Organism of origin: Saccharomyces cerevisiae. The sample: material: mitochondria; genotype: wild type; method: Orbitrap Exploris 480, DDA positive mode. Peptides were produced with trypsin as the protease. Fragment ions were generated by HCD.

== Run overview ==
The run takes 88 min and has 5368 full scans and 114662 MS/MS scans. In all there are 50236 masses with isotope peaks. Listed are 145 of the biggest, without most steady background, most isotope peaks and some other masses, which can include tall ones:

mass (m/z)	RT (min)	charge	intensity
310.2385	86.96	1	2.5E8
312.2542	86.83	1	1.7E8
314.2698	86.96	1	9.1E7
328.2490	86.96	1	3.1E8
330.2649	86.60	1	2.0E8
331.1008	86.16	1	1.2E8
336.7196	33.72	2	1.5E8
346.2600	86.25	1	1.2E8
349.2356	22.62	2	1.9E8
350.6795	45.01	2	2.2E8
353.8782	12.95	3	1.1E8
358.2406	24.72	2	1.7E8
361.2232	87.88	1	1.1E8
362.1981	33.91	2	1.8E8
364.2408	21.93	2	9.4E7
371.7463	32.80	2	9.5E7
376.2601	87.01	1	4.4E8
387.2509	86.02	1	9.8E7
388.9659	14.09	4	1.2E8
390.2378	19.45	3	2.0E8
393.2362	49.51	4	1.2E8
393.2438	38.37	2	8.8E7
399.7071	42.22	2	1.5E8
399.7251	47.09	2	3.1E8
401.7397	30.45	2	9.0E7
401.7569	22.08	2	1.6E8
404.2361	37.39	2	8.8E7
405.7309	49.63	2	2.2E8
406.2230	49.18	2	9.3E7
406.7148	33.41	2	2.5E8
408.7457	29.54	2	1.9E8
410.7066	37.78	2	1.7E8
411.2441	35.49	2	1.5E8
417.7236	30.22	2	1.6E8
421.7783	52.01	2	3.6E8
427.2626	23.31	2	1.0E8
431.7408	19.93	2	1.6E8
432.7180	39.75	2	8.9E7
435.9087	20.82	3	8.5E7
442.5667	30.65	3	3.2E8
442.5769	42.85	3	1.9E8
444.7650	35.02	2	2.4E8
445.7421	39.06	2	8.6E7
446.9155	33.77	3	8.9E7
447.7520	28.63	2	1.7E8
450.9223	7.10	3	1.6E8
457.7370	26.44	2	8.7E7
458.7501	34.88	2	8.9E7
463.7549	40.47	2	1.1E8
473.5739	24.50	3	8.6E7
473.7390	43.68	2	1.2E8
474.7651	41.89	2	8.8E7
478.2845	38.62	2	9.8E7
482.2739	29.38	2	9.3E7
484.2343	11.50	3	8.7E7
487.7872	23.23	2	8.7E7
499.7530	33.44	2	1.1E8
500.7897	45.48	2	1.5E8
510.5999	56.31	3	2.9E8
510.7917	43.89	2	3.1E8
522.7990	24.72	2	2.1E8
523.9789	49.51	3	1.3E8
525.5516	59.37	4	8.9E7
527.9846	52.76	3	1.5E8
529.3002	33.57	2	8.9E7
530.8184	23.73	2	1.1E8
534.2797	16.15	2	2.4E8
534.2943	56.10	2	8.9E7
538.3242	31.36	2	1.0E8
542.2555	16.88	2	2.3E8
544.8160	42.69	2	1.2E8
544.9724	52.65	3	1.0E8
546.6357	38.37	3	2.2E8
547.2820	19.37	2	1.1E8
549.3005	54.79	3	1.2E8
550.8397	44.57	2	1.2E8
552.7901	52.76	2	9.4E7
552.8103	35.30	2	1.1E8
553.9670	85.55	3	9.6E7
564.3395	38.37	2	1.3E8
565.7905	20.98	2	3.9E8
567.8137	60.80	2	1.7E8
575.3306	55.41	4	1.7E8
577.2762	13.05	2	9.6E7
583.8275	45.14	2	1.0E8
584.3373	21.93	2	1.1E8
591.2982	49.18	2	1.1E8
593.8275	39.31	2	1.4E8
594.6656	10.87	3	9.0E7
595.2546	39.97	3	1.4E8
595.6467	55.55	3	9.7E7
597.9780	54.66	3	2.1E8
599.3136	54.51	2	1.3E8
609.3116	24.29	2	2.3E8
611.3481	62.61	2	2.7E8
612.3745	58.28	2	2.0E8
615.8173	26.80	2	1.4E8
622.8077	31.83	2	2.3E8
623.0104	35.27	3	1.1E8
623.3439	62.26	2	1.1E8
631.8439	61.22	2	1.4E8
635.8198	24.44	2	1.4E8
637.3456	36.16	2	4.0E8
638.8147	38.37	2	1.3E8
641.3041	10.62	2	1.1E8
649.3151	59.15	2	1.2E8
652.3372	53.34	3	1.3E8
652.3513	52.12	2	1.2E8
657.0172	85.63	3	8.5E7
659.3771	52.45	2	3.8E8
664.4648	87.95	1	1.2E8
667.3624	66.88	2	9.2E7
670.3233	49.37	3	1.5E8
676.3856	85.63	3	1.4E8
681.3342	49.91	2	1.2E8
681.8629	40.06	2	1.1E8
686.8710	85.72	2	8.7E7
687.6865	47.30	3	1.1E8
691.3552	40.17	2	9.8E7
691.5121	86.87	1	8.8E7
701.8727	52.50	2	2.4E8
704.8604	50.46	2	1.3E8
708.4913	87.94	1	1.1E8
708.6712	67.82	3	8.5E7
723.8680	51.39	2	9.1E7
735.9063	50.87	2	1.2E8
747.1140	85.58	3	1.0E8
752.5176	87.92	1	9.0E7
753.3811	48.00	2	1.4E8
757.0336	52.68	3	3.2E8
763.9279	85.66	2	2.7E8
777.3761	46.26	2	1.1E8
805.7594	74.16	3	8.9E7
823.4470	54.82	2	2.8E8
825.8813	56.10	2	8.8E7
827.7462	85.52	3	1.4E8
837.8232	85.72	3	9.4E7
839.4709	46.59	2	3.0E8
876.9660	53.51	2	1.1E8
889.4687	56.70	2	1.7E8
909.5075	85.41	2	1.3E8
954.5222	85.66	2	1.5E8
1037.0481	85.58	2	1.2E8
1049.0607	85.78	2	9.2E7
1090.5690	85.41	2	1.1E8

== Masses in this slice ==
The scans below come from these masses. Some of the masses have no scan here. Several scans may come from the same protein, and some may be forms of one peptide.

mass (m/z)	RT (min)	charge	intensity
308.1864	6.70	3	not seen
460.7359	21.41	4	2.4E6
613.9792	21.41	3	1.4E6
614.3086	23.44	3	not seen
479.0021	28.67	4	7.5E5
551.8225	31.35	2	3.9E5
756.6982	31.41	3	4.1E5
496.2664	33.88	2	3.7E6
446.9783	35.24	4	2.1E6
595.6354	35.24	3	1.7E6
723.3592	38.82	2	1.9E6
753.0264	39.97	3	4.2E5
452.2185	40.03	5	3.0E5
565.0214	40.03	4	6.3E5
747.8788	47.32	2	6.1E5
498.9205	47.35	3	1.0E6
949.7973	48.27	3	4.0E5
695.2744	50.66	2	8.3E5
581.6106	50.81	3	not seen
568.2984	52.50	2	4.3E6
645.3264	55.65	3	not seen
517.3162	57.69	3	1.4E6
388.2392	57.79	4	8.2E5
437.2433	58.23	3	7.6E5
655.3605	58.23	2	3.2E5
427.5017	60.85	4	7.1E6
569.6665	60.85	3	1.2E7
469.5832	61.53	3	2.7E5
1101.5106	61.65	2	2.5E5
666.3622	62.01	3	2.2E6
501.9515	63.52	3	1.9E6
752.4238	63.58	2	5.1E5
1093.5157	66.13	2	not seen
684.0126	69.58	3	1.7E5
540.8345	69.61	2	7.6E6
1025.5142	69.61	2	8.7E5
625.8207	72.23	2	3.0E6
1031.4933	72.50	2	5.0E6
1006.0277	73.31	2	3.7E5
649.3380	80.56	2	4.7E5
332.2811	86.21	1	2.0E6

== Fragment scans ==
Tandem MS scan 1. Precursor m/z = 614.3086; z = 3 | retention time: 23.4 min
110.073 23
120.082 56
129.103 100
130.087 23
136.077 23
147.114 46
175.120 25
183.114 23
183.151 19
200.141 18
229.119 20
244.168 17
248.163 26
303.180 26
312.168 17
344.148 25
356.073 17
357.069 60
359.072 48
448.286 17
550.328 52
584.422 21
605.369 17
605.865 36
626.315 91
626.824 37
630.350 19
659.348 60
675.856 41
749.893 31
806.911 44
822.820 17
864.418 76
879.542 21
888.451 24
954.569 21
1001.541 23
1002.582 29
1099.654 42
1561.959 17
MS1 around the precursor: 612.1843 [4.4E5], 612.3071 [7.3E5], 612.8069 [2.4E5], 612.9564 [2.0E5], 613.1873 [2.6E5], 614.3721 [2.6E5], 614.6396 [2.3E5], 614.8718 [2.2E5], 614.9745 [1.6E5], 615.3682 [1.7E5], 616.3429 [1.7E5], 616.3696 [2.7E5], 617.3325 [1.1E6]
Peak assignments:
175.12: y1 +R
303.18: y2 +Q
659.35: y5 +NLE
626.32: y10++
675.86: y11++ +V
806.91: y13++ +DF
864.42: y14++ +D
229.12: b2 +ID
344.15: b3 +D
110.07: immonium H
120.08: immonium F
Ranked matches:
1. IDDFVHRPSN(deam)NLEQR (0.95)
Source protein: Sorting assembly machinery 37 kDa subunit (SAM37, P50110)

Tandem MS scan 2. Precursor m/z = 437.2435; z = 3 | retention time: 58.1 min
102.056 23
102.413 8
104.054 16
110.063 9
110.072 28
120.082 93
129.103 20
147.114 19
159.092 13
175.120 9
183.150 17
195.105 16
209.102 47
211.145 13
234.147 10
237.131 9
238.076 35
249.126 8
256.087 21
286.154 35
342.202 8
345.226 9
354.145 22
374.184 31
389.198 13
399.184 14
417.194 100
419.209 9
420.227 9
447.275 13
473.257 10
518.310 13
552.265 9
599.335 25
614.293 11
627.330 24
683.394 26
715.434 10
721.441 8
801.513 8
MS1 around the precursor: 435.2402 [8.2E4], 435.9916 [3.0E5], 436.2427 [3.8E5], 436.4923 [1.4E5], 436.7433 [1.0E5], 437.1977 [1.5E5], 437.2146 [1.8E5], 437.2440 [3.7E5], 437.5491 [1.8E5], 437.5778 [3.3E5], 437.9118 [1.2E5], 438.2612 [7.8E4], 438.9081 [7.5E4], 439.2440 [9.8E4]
Peak assignments:
374.18: y3 +HAF
473.26: y4 +V
237.13: y4++
683.39: y6 +PL
342.20: y6++
447.28: y8++ +PL
286.15: b2 +ER
417.19: b3 +M
209.10: b3++
627.33: b5 +PL
399.18: b3-H2O
102.06: a1
389.20: a3
599.34: a5
183.15: internal-PL-CO
211.15: internal-PL
518.31: internal-PLVHA
104.05: immonium M
110.07: immonium H
120.08: immonium F
Ranked matches:
1. ERMPLPLVHAF (0.95)
Source protein: Fumarate hydratase, mitochondrial (FUM1, P08417)

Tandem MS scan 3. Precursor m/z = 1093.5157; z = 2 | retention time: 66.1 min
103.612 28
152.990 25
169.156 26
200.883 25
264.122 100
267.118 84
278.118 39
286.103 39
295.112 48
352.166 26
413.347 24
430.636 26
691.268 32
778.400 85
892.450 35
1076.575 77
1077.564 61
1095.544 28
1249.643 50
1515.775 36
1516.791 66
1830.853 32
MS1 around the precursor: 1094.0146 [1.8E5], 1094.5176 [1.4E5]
Peak assignments:
778.40: y6
892.45: y7 +N
1515.78: y13
295.11: b2 +MY
267.12: a2
1516.79: y13 isotope
Ranked matches:
1. MYNFDPAVENINPEYLEK (0.60)
Source protein: Putative mitochondrial translation system component PET127 (PET127, P32606), if the peptide is right

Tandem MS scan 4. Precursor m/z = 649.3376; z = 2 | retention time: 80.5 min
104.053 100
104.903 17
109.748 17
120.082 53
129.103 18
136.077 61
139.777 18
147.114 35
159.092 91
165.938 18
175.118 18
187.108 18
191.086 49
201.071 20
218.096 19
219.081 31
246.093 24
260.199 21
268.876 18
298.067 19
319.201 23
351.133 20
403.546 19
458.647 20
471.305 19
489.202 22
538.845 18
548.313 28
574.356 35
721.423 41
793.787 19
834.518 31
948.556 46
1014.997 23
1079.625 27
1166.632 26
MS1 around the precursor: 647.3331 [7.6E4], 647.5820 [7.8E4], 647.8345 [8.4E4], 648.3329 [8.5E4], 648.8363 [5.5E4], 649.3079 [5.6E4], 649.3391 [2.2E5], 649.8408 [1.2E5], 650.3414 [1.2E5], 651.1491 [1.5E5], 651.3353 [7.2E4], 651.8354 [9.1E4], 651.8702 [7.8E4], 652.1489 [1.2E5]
Peak assignments:
147.11: y1 +K
260.20: y2 +L
574.36: y5 +SNI
721.42: y6 +F
834.52: y7 +L
948.56: y8 +N
1166.63: y10 +SM
219.08: b2 +MS
129.10: y1-H2O
201.07: b2-H2O
191.09: a2
218.10: internal-MN-CO
246.09: internal-MN
104.05: immonium M
120.08: immonium F
Ranked matches:
1. MSMNLFSNILK (0.99)
Source protein: Putative mitochondrial translation system component PET127 (PET127, P32606)

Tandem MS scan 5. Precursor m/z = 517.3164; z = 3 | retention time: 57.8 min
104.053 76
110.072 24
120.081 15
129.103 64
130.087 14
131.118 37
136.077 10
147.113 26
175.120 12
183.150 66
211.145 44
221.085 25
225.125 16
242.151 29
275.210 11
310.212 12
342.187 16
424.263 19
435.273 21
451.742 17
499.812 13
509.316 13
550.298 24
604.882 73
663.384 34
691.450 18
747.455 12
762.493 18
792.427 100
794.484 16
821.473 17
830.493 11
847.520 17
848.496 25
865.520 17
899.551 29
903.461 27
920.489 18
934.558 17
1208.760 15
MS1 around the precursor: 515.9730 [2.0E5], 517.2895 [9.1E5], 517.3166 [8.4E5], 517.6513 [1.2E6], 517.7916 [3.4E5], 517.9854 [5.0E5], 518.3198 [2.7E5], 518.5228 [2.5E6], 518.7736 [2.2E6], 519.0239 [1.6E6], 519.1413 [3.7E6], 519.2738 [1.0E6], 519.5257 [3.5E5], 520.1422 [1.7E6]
Peak assignments:
147.11: y1 +K
275.21: y2 +K
691.45: y6
762.49: y7 +A
899.55: y8 +H
499.81: y9++ +V
1208.76: y11 +PL
604.88: y11++
342.19: b3 +MPL
129.10: y1-H2O
130.09: y1-NH3
310.21: internal-PLV
104.05: immonium M
110.07: immonium H
120.08: immonium F
Ranked matches:
1. MPLPLVHAFGVLKK (0.99)
Source protein: Fumarate hydratase, mitochondrial (FUM1, P08417)
Probably mixed in: LQEIDLFR/2 at m/z 517.29, with y1 175.12, b2 242.15, y3 435.27, y4 550.30, y5 663.38, y6 792.43, y7 920.49

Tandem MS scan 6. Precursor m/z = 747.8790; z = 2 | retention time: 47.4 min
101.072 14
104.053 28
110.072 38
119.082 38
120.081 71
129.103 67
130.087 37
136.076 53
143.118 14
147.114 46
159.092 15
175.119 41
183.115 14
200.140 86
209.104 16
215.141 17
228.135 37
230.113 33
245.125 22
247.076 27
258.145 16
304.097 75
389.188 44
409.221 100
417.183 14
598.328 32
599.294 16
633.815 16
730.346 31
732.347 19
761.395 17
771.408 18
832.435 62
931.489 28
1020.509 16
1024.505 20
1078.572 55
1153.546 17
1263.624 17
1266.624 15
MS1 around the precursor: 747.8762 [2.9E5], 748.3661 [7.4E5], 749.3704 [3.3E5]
Peak assignments:
147.11: y1 +K
598.33: y5
761.40: y6 +Y
832.44: y7 +A
1078.57: y9 +FV
247.08: b2 +MD
304.10: b3 +G
417.18: b4 +I
129.10: y1-H2O
130.09: y1-NH3
389.19: a4
200.14: internal-NI-CO
228.14: internal-NI
104.05: immonium M
110.07: immonium H
120.08: immonium F
136.08: immonium Y
Ranked matches:
1. MDGIFVAYHNISK (0.99)
Source protein: Putative mitochondrial translation system component PET127 (PET127, P32606)

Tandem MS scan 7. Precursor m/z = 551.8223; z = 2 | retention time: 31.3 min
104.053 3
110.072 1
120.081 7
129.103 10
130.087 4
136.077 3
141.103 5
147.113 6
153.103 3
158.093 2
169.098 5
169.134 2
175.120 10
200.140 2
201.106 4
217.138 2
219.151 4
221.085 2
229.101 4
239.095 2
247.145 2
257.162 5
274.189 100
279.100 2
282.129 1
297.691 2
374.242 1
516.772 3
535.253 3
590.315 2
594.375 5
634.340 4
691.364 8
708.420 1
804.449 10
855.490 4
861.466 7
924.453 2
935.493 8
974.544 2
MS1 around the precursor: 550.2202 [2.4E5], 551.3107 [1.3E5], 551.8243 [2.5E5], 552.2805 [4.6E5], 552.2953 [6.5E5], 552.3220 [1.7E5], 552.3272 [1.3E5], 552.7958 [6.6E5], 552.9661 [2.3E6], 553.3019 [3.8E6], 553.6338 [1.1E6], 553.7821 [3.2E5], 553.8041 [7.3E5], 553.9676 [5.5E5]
Peak assignments:
175.12: y1 +R
634.34: y5
861.47: y7 +NI
974.54: y8 +I
158.09: y1-NH3
104.05: immonium M
Ranked matches:
1. KINIMTNLR (0.90)
Source protein: Ribosome assembly protein RSM22, mitochondrial (RSM22, P36056)
Probably mixed in: APMLTTDNLK/2 at m/z 552.29, with y1 147.11, b2 169.10, y3 374.24, y5 590.32, y6 691.36, y7 804.45, y8 935.49

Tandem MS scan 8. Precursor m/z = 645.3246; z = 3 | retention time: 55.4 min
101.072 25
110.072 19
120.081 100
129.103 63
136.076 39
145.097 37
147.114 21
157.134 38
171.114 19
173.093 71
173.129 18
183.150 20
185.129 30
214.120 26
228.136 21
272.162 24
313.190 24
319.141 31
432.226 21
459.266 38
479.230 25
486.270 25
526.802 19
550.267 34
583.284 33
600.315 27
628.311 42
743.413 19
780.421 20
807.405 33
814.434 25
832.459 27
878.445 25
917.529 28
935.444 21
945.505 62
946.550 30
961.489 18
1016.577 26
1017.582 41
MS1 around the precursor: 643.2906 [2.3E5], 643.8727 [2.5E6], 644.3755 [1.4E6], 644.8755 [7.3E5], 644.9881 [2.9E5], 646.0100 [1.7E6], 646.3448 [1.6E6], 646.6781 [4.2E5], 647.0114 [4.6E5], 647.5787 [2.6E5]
Peak assignments:
147.11: y1 +K
935.44: y8
129.10: y1-H2O
101.07: a1
Ranked matches:
1. QLNEVVDTVEENVSTEK via the M+1 peak (0.50)
Source protein: Ribosome assembly protein RSM22, mitochondrial (RSM22, P36056), if the peptide is right

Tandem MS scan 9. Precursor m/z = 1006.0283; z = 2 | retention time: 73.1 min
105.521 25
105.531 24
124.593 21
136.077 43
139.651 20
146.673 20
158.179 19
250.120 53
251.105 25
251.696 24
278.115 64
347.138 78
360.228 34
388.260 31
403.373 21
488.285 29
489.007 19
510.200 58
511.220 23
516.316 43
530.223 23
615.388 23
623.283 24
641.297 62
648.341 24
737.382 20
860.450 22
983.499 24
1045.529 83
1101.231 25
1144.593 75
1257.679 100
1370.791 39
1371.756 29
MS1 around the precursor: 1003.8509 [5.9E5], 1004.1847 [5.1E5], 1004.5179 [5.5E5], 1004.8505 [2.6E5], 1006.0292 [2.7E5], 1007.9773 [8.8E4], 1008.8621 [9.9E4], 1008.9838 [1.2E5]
Peak assignments:
388.26: y3 +LQK
516.32: y4 +Q
615.39: y5 +V
1045.53: y9
1144.59: y10 +V
1257.68: y11 +I
278.12: b2 +NY
641.30: b5 +SYL
347.14: b3-H2O
510.20: b4-H2O
623.28: b5-H2O
250.12: a2
251.11: internal-YS
136.08: immonium Y
Ranked matches:
1. NYSYLIIVGDEEVQLQK (0.99)
Source protein: Threonine--tRNA ligase, mitochondrial (MST1, P07236)

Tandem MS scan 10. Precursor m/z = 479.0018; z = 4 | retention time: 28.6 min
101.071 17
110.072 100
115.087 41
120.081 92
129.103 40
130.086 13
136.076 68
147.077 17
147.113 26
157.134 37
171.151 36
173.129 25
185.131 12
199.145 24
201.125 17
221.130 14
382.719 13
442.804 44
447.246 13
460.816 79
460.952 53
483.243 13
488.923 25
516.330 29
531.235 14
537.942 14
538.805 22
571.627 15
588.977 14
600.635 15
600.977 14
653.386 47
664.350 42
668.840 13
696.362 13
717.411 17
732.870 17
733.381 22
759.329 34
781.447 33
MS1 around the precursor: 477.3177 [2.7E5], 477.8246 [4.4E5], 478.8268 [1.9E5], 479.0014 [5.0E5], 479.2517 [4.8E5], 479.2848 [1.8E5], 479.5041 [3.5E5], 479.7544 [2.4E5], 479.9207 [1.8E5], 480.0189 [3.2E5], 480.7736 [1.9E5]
Peak assignments:
147.11: y1 +K
516.33: y4 +VNR
653.39: y5 +H
781.45: y6 +Q
664.35: y11++
488.92: y12+++ +H
537.94: y13+++ +F
571.63: y14+++ +T
600.64: y15+++ +S
201.13: b2 +LS
129.10: y1-H2O
130.09: y1-NH3
173.13: a2
101.07: immonium Q
110.07: immonium H
120.08: immonium F
Ranked matches:
1. LSTFHGNDFLQHVNRK (0.99)
Source protein: Ribosome assembly protein RSM22, mitochondrial (RSM22, P36056)

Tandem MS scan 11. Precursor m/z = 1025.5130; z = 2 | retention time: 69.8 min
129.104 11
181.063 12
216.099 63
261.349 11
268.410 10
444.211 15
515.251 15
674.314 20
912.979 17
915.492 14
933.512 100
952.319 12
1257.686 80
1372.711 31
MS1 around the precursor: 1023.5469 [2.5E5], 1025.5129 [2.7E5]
Peak assignments:
933.51: y9
1257.69: y12 +PNL
1372.71: y13 +D
216.10: b2 +SQ
444.21: b4 +LD
515.25: b5 +A
129.10: y1-H2O
915.49: y9-H2O
Ranked matches:
1. SQLDAYDPNLPGTGVFDLK (0.90)
Source protein: Putative mitochondrial translation system component PET127 (PET127, P32606)

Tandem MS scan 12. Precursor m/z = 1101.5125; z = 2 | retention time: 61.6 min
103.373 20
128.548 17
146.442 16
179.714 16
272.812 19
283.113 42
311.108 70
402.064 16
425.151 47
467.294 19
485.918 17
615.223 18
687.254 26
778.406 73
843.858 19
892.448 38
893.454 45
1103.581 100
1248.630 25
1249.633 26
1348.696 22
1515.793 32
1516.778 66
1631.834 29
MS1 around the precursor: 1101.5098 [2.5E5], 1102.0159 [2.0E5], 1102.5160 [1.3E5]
Peak assignments:
778.41: y6
892.45: y7 +N
1248.63: y10 +ENI
1515.79: y13 +PAV
311.11: b2 +M(ox)Y
425.15: b3 +N
687.25: b5 +FD
283.11: a2
1249.63: y10 isotope
Ranked matches:
1. M(ox)YNFDPAVENINPEYLEK (0.90)
Source protein: Putative mitochondrial translation system component PET127 (PET127, P32606)

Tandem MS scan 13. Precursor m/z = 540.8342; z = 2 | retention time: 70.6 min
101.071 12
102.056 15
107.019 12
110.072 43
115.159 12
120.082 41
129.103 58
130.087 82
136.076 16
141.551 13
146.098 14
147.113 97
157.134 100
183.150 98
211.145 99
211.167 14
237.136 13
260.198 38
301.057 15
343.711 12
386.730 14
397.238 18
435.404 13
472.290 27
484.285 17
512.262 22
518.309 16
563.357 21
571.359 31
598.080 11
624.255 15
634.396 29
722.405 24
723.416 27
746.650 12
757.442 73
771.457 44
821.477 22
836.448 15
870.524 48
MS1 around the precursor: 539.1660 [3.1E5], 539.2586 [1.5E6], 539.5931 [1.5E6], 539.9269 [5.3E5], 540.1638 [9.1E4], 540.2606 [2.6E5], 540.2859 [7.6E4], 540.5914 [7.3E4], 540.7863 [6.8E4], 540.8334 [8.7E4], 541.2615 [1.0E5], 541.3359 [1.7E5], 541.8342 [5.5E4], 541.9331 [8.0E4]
Peak assignments:
147.11: y1 +K
260.20: y2 +L
563.36: y5 +FGV
634.40: y6 +A
771.46: y7 +H
870.52: y8 +V
211.15: b2 +PL
518.31: b5 +VHA
722.41: b7 +FG
821.48: b8 +V
129.10: y1-H2O
130.09: y1-NH3
183.15: a2
237.14: internal-VH
110.07: immonium H
120.08: immonium F
Ranked matches:
1. PLVHAFGVLK (0.99)
Source protein: Fumarate hydratase, mitochondrial (FUM1, P08417)

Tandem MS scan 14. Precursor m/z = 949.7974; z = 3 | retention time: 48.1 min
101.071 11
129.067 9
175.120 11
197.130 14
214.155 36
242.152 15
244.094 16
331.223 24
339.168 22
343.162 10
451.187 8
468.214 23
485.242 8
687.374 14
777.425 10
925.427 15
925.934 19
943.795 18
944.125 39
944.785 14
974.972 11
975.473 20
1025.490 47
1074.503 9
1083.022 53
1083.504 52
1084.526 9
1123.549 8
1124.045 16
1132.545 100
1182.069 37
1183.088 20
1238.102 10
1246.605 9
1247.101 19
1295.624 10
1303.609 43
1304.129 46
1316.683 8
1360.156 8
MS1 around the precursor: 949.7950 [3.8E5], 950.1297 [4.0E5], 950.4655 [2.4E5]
Peak assignments:
175.12: y1 +R
331.22: y2 +R
925.43: y15++
974.97: y16++ +V
1025.49: y17++ +T
1083.02: y18++ +D
1132.55: y19++ +V
1182.07: y20++ +V
1246.61: y21++ +E
1303.61: y22++ +N
1360.16: y23++ +L
242.15: b2 +QL
485.24: b4 +NE
1074.50: y18-NH3++
1123.55: y19-H2O++
1124.05: y19-NH3++
1238.10: y21-NH3++
339.17: b3-NH3
468.21: b4-NH3
101.07: a1
214.16: a2
943.80: precursor-H2O+++
944.13: precursor-NH3+++
244.09: internal-NE
343.16: internal-NEV
925.93: y15++ isotope
975.47: y16++ isotope
1247.10: y21++ isotope
Ranked matches:
1. QLNEVVDTVEENVSTEKEQETDRR (0.90)
Source protein: Ribosome assembly protein RSM22, mitochondrial (RSM22, P36056)

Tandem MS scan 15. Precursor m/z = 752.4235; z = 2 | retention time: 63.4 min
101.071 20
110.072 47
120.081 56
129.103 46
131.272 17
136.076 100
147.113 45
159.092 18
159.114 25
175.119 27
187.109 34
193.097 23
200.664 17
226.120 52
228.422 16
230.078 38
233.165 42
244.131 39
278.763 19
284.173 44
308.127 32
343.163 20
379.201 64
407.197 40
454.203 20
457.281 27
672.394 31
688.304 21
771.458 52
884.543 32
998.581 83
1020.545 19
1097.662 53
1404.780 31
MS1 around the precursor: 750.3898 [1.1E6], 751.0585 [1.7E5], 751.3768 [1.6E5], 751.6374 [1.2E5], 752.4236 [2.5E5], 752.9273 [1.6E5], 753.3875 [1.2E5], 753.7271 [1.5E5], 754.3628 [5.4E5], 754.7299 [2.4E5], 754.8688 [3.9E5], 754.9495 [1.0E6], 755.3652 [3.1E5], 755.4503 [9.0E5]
Peak assignments:
147.11: y1 +K
284.17: y2 +H
672.39: y5 +QFL
771.46: y6 +V
884.54: y7 +I
998.58: y8 +N
1097.66: y9 +V
1404.78: y12 +SGY
187.11: b2 +VS
244.13: b3 +G
407.20: b4 +Y
129.10: y1-H2O
226.12: b3-H2O
159.11: a2
379.20: a4
308.13: internal-SGY
101.07: immonium Q
110.07: immonium H
120.08: immonium F
136.08: immonium Y
Ranked matches:
1. VSGYVNIVQFLHK (0.99)
Source protein: Sorting assembly machinery 37 kDa subunit (SAM37, P50110)

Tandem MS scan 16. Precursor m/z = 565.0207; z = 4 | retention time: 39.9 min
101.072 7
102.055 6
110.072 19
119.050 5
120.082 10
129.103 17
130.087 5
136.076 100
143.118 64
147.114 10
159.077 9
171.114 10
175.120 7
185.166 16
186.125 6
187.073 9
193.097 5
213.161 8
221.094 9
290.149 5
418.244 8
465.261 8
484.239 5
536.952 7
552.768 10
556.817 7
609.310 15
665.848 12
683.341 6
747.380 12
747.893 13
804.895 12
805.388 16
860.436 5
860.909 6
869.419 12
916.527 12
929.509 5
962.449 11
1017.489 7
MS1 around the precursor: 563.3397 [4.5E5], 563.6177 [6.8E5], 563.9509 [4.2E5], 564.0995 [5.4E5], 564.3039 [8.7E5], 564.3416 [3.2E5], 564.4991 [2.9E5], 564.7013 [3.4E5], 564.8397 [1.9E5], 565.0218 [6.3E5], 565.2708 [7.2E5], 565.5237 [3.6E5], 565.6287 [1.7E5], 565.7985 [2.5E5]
Peak assignments:
147.11: y1 +K
418.24: y3 +DR
484.24: y7++
552.77: y8++ +H
609.31: y9++ +L
665.85: y10++ +I
747.38: y11++ +Y
804.90: y12++ +D
869.42: y13++ +E
962.45: y15++ +GE
171.11: b2 +GI
129.10: y1-H2O
130.09: y1-NH3
860.91: y13-NH3++
143.12: a2
159.08: internal-GE-CO
187.07: internal-GE
193.10: internal-YG-CO
221.09: internal-YG
102.06: immonium E
110.07: immonium H
136.08: immonium Y
Ranked matches:
1. GIYGEEDYILHYDRDDRK (0.99)
Source protein: Putative mitochondrial translation system component PET127 (PET127, P32606)

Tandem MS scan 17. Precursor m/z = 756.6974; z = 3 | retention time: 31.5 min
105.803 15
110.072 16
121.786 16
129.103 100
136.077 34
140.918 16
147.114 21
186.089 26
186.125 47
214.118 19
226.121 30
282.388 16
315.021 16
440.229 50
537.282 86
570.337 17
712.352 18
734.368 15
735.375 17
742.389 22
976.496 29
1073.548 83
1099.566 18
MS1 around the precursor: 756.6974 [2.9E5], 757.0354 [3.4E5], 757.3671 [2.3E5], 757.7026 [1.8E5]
Peak assignments: none
Ranked matches: unidentified

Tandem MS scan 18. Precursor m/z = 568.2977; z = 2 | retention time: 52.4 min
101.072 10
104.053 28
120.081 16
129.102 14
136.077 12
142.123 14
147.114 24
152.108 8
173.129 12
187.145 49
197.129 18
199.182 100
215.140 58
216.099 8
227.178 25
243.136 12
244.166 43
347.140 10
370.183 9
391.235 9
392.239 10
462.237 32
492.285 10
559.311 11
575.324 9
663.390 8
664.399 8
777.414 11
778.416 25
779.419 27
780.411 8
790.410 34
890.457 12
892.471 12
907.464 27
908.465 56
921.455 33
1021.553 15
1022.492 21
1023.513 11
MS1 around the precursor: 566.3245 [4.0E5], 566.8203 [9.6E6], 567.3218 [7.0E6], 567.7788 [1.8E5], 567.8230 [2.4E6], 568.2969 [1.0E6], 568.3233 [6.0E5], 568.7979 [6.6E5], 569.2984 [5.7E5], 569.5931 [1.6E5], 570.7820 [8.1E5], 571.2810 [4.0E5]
Peak assignments:
147.11: y1 +K
462.24: y3 +WE
575.32: y4 +I
790.41: y6 +SQ
921.46: y7 +M
215.14: b2 +LT
129.10: y1-H2O
197.13: b2-H2O
187.15: a2
347.14: internal-MSQ
101.07: immonium Q
104.05: immonium M
Ranked matches:
1. LTMSQIWEK (0.99)
Source protein: Threonine--tRNA ligase, mitochondrial (MST1, P07236)

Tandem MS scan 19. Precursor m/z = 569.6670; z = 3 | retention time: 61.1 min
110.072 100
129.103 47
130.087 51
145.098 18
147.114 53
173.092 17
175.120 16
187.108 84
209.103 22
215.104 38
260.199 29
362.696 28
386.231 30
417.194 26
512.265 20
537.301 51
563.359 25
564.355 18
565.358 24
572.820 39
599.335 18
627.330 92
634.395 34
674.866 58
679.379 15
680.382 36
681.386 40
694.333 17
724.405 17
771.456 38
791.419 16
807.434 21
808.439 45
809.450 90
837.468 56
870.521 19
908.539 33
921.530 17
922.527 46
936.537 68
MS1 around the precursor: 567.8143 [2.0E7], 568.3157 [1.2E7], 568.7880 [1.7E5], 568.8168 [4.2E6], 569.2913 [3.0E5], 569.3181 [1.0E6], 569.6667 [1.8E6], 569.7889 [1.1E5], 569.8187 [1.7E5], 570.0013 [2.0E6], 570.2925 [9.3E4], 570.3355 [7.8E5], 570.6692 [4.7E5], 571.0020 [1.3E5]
Against scan 2, this peptide measures about 397.27 Da heavier. Shared peaks include scan 2's b3, b3++ and b5. Moved by the same mass: scan 2's y3 to 771.46 (y7 here), y4 to 870.52 (y8 here).
Peak assignments:
147.11: y1 +K
260.20: y2 +L
563.36: y5 +FGV
634.40: y6 +A
771.46: y7 +H
386.23: y7++
870.52: y8 +V
417.19: b3 +ERM
209.10: b3++
627.33: b5 +PL
362.70: b6++ +P
837.47: b7 +L
936.54: b8 +V
537.30: b9++ +H
572.82: b10++ +A
674.87: b12++ +FG
724.41: b13++ +V
129.10: y1-H2O
130.09: y1-NH3
599.34: a5
908.54: a8
110.07: immonium H
Ranked matches:
1. ERMPLPLVHAFGVLK (0.99)
Source protein: Fumarate hydratase, mitochondrial (FUM1, P08417)

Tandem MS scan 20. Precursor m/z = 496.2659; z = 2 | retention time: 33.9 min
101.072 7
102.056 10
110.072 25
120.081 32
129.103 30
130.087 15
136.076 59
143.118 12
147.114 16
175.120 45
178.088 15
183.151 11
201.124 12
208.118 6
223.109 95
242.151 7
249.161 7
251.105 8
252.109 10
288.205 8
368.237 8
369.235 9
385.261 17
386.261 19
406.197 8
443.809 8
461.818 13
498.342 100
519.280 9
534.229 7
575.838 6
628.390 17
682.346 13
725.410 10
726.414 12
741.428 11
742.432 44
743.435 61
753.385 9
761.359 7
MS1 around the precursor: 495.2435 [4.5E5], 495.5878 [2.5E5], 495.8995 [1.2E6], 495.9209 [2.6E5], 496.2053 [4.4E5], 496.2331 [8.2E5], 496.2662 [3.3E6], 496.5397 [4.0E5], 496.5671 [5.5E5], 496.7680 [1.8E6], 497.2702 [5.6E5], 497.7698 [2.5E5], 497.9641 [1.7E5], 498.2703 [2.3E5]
Peak assignments:
175.12: y1 +R
288.21: y2 +L
385.26: y3 +P
498.34: y4 +L
741.43: y6 +NE
251.11: b2 +SY
223.11: a2
102.06: immonium E
136.08: immonium Y
Ranked matches:
1. SYNELPLR (0.99)
Source protein: Threonine--tRNA ligase, mitochondrial (MST1, P07236)

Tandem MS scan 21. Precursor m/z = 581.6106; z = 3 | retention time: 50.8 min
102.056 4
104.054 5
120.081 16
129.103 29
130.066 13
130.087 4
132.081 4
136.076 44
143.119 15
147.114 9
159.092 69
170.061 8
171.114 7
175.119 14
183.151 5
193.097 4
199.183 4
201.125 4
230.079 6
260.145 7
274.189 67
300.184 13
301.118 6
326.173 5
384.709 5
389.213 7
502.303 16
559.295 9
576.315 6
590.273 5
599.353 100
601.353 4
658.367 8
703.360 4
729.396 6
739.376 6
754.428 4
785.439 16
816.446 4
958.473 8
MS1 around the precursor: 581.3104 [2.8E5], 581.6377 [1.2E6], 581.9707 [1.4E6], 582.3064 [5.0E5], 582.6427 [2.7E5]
Peak assignments:
175.12: y1 +R
590.27: y4 +HYD
703.36: y5 +L
816.45: y6 +I
171.11: b2 +GI
143.12: a2
102.06: immonium E
136.08: immonium Y
Ranked matches:
1. GIYGEEDYILHYDR (0.70)
Source protein: Putative mitochondrial translation system component PET127 (PET127, P32606), if the peptide is right

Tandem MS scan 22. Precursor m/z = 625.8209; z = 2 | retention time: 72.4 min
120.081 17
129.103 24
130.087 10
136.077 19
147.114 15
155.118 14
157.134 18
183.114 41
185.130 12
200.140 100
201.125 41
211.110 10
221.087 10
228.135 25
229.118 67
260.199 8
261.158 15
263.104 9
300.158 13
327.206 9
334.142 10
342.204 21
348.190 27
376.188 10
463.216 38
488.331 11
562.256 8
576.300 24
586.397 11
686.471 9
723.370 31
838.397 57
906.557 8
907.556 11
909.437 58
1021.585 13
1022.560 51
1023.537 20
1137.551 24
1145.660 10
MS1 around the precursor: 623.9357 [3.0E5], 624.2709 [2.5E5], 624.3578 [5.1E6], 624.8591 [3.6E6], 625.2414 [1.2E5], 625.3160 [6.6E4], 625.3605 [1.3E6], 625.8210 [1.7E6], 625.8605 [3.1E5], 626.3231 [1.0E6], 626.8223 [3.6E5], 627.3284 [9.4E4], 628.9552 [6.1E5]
Peak assignments:
147.11: y1 +K
261.16: y2 +N
348.19: y3 +S
463.22: y4 +D
576.30: y5 +I
723.37: y6 +F
838.40: y7 +D
909.44: y8 +A
1137.55: y10 +DL
229.12: b2 +LD
342.20: b3 +L
129.10: y1-H2O
130.09: y1-NH3
211.11: b2-H2O
201.13: a2
157.13: internal-LA-CO
185.13: internal-LA
263.10: internal-DF
300.16: internal-DLA
334.14: internal-ADF
376.19: internal-DFI
120.08: immonium F
Ranked matches:
1. LDLADFIDSNK (0.99)
Source protein: Ribosome assembly protein RSM22, mitochondrial (RSM22, P36056)

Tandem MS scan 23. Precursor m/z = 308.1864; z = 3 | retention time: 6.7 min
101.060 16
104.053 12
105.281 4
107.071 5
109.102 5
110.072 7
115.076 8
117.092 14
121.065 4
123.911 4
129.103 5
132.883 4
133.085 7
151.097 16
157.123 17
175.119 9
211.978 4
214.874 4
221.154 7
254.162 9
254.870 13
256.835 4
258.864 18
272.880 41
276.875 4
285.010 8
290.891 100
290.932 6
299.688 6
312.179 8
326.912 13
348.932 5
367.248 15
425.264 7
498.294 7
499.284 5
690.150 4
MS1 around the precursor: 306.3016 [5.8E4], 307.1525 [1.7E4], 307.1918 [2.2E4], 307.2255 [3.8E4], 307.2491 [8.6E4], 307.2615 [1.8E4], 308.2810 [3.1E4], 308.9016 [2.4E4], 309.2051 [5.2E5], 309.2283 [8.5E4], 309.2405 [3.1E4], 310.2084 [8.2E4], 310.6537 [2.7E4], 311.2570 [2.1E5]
Peak assignments:
175.12: y1 +R
312.18: y2 +H
425.26: y3 +I
254.16: b2 +RP
367.25: b3 +I
498.29: b4 +M
104.05: immonium M
110.07: immonium H
Ranked matches:
1. RPIMIHR (0.99)
Source protein: Threonine--tRNA ligase, mitochondrial (MST1, P07236)

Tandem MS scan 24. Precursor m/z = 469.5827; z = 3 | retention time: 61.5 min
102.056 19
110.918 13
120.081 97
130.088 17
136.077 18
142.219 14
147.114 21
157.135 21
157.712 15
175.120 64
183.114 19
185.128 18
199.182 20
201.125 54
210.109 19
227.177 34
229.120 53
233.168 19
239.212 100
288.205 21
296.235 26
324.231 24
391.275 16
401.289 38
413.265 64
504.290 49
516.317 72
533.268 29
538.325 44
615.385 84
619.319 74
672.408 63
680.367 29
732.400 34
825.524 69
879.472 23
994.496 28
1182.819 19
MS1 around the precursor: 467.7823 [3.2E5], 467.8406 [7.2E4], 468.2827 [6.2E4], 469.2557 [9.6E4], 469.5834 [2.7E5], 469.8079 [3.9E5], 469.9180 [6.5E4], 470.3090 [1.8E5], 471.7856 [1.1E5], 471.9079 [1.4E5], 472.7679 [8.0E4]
Relative to scan 22, this peptide measures about 156.10 Da heavier. Shared peaks include that scan's b2. Moved by the same mass: scan 22's y3 to 504.29 (y4 here), y4 to 619.32 (y5 here), y5 to 732.40 (y6 here), y6 to 879.47 (y7 here), y7 to 994.50 (y8 here).
Peak assignments:
175.12: y1 +R
504.29: y4 +SNK
619.32: y5 +D
732.40: y6 +I
879.47: y7 +F
994.50: y8 +D
533.27: y9++ +A
229.12: b2 +LD
201.13: a2
120.08: immonium F
Ranked matches:
1. LDLADFIDSNKR (0.99)
Source protein: Ribosome assembly protein RSM22, mitochondrial (RSM22, P36056)

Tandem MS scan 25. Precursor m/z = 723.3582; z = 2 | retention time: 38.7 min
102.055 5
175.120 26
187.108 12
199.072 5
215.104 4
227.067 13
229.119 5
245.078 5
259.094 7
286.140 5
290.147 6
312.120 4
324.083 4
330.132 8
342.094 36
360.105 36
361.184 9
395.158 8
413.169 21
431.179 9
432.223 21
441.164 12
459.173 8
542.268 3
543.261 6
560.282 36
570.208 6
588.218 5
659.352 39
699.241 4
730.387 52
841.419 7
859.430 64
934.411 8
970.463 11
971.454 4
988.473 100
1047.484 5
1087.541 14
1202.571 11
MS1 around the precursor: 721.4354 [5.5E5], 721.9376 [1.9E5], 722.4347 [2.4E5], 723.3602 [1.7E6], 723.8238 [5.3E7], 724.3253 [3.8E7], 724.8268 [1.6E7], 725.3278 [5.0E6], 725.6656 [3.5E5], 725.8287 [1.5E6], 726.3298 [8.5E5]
Peak assignments:
175.12: y1 +R
432.22: y3 +QE
934.41: y8
1047.48: y9 +L
286.14: b3 +DAV
102.06: immonium E
Ranked matches:
1. DAVILGNAEMQER (0.90)
Source protein: Ribosome assembly protein RSM22, mitochondrial (RSM22, P36056)
Probably mixed in: EDDVEEAVQAADR/2 at m/z 723.82, with b2 245.08, y2 290.15, b3 360.11, y3 361.18, b4 459.17, y5 560.28, b5 588.22, y6 659.35, y7 730.39, y8 859.43, y9 988.47, y10 1087.54, y11 1202.57

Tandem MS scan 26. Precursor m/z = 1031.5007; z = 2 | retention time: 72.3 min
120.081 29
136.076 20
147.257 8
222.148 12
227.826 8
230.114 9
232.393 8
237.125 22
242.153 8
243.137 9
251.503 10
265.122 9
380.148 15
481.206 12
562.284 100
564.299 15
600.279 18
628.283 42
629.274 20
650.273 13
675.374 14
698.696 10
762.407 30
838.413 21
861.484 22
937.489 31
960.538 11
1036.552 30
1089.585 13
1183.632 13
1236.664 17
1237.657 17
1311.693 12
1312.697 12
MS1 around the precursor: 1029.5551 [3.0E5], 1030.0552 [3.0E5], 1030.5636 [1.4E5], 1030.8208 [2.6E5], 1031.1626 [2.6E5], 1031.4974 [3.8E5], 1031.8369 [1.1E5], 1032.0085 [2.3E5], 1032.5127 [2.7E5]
Peak assignments:
650.27: y7
481.21: b4
628.28: b5 +F
838.41: b7 +PL
937.49: b8 +V
1036.55: b9 +V
1183.63: b10 +F
1311.69: b11 +Q
600.28: a5
120.08: immonium F
1312.70: b11 isotope
Ranked matches:
1. LDDHFPLVVFQTGSGTQSN (0.90)
Source protein: Fumarate hydratase, mitochondrial (FUM1, P08417)

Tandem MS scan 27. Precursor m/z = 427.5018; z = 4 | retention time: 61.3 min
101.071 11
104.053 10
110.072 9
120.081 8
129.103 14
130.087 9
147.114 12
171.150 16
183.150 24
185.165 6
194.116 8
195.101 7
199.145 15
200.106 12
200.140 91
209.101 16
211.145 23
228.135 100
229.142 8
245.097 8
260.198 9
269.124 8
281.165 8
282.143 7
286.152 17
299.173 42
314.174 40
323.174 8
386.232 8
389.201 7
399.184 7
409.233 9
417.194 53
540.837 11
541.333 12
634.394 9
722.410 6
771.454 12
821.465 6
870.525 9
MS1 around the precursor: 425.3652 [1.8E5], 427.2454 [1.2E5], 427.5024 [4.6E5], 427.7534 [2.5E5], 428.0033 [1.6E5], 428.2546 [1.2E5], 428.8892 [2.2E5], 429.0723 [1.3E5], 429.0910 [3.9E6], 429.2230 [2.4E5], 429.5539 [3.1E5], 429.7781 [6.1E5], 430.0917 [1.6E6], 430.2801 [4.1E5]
The same neutral mass as scan 19, at another charge and at about the same time. Recurring here: that scan's b3, b3++, y1, y2, y6, y7, y7++ and y8.
Peak assignments:
147.11: y1 +K
260.20: y2 +L
634.39: y6
771.45: y7 +H
386.23: y7++
870.53: y8 +V
540.84: y10++ +PL
286.15: b2 +ER
417.19: b3 +M
209.10: b3++
314.17: b5++ +PL
129.10: y1-H2O
130.09: y1-NH3
269.12: b2-NH3
399.18: b3-H2O
389.20: a3
104.05: immonium M
110.07: immonium H
120.08: immonium F
Ranked matches:
1. ERMPLPLVHAFGVLK (0.98)
Source protein: Fumarate hydratase, mitochondrial (FUM1, P08417)

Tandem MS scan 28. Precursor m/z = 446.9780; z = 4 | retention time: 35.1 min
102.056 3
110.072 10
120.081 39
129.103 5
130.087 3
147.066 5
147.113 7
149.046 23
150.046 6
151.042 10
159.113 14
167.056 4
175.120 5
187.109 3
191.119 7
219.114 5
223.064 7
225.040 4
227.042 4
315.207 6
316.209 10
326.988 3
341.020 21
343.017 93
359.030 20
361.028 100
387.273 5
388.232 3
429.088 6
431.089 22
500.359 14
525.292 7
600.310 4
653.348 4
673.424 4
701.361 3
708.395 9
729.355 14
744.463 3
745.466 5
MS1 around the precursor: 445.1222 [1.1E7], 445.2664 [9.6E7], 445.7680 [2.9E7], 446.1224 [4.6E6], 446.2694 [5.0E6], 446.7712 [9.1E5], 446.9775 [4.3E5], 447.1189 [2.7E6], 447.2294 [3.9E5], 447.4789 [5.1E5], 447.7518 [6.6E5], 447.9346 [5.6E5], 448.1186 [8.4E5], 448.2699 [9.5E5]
Relative to scan 10, the neutral mass is about 128.10 Da lighter. Moved by the same mass: scan 10's y4 to 388.23 (y3 here), y5 to 525.29 (y4 here), y6 to 653.35 (y5 here).
Peak assignments:
175.12: y1 +R
388.23: y3 +VN
525.29: y4 +H
653.35: y5 +Q
110.07: immonium H
120.08: immonium F
Ranked matches:
1. LSTFHGNDFLQHVNR (0.90)
Source protein: Ribosome assembly protein RSM22, mitochondrial (RSM22, P36056)

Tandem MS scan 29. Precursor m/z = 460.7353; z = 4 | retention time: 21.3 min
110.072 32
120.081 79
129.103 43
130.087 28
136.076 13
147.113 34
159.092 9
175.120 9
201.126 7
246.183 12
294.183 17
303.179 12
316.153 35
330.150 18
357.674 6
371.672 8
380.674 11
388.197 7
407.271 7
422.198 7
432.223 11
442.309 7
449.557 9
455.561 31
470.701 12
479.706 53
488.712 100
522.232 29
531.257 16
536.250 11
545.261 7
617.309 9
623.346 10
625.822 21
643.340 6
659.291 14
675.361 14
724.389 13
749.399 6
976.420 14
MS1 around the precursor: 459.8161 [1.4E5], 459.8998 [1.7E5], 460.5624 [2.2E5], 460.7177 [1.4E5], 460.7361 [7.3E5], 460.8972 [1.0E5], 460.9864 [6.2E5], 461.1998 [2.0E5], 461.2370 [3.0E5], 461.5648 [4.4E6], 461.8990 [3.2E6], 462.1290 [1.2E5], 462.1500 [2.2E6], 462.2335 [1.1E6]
Relative to scan 1, this peptide measures about 0.99 Da lighter. Recurring here: scan 1's y1 and y2. Shifted by that mass, divided by the ion's charge: that scan's y10++ to 625.82, y11++ to 675.36.
Peak assignments:
175.12: y1 +R
303.18: y2 +Q
432.22: y3 +E
625.82: y10++
675.36: y11++ +V
617.31: y10-NH3++
201.13: a2
316.15: a3
110.07: immonium H
120.08: immonium F
Ranked matches:
1. IDDFVHRPSNNLEQR (0.90)
Source protein: Sorting assembly machinery 37 kDa subunit (SAM37, P50110)
Probably mixed in: SRYDHTTDIFK/3 at m/z 461.56, with y1 147.11, y2 294.18, y3 407.27, b4 522.23, y5 623.35, b5 659.29, y6 724.39, b8 976.42

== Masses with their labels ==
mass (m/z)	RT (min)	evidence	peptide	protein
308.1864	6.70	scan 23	RPIMIHR	MST1
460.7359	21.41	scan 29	IDDFVHRPSNNLEQR	SAM37
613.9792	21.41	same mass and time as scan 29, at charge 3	IDDFVHRPSNNLEQR	SAM37
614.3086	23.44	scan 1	IDDFVHRPSN(deam)NLEQR	SAM37
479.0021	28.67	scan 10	LSTFHGNDFLQHVNRK	RSM22
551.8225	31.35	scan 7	KINIMTNLR	RSM22
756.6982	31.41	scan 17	no label	-
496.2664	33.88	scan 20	SYNELPLR	MST1
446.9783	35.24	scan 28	LSTFHGNDFLQHVNR	RSM22
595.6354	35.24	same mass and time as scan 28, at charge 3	LSTFHGNDFLQHVNR	RSM22
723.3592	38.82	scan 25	DAVILGNAEMQER	RSM22
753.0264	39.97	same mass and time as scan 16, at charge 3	GIYGEEDYILHYDRDDRK	PET127
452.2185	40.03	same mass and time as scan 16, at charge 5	GIYGEEDYILHYDRDDRK	PET127
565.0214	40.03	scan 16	GIYGEEDYILHYDRDDRK	PET127
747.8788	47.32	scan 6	MDGIFVAYHNISK	PET127
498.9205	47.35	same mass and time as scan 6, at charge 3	MDGIFVAYHNISK	PET127
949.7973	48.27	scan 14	QLNEVVDTVEENVSTEKEQETDRR	RSM22
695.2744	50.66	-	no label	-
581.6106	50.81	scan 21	GIYGEEDYILHYDR (uncertain)	PET127, if the peptide is right
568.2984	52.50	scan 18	LTMSQIWEK	MST1
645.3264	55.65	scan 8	QLNEVVDTVEENVSTEK via the M+1 peak (only a guess)	RSM22, if the peptide is right
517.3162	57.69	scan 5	MPLPLVHAFGVLKK	FUM1
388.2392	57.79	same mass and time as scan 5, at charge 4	MPLPLVHAFGVLKK	FUM1
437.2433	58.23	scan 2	ERMPLPLVHAF	FUM1
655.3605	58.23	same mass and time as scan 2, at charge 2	ERMPLPLVHAF	FUM1
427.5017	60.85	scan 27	ERMPLPLVHAFGVLK	FUM1
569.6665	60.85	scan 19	ERMPLPLVHAFGVLK	FUM1
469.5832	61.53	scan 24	LDLADFIDSNKR	RSM22
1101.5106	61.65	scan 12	M(ox)YNFDPAVENINPEYLEK	PET127
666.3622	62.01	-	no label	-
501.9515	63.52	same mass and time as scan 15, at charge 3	VSGYVNIVQFLHK	SAM37
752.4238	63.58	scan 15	VSGYVNIVQFLHK	SAM37
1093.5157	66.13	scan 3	MYNFDPAVENINPEYLEK (uncertain)	PET127, if the peptide is right
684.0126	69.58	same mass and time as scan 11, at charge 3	SQLDAYDPNLPGTGVFDLK	PET127
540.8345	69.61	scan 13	PLVHAFGVLK	FUM1
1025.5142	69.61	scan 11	SQLDAYDPNLPGTGVFDLK	PET127
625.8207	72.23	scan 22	LDLADFIDSNK	RSM22
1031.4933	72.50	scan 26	LDDHFPLVVFQTGSGTQSN	FUM1
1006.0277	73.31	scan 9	NYSYLIIVGDEEVQLQK	MST1
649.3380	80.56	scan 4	MSMNLFSNILK	PET127
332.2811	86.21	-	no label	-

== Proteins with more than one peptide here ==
- Scans 1, 15 and 29: 2 peptides of Sorting assembly machinery 37 kDa subunit (SAM37, P50110). These scans cover residues 71-83 and 291-305 of its 327 residues.
- Scans 2, 5, 13, 19, 26 and 27: 5 peptides of Fumarate hydratase, mitochondrial (FUM1, P08417). These scans cover residues 64-79 and 111-129 of its 488 residues.
- Scans 4, 6, 11, 12 and 16: 5 peptides of Putative mitochondrial translation system component PET127 (PET127, P32606). These scans cover residues 205-222, 375-393, 452-464, 501-518 and 530-540 of its 800 residues. Scans 3 and 21 may belong here too.
- Scans 7, 10, 14, 22, 24, 25 and 28: 7 peptides of Ribosome assembly protein RSM22, mitochondrial (RSM22, P36056). These scans cover residues 27-38, 192-204, 212-235, 252-260 and 613-628 of its 628 residues. Scan 8 may belong here too.
- Scans 9, 18, 20 and 23: 4 peptides of Threonine--tRNA ligase, mitochondrial (MST1, P07236). These scans cover residues 146-153, 314-320, 414-430 and 445-453 of its 462 residues.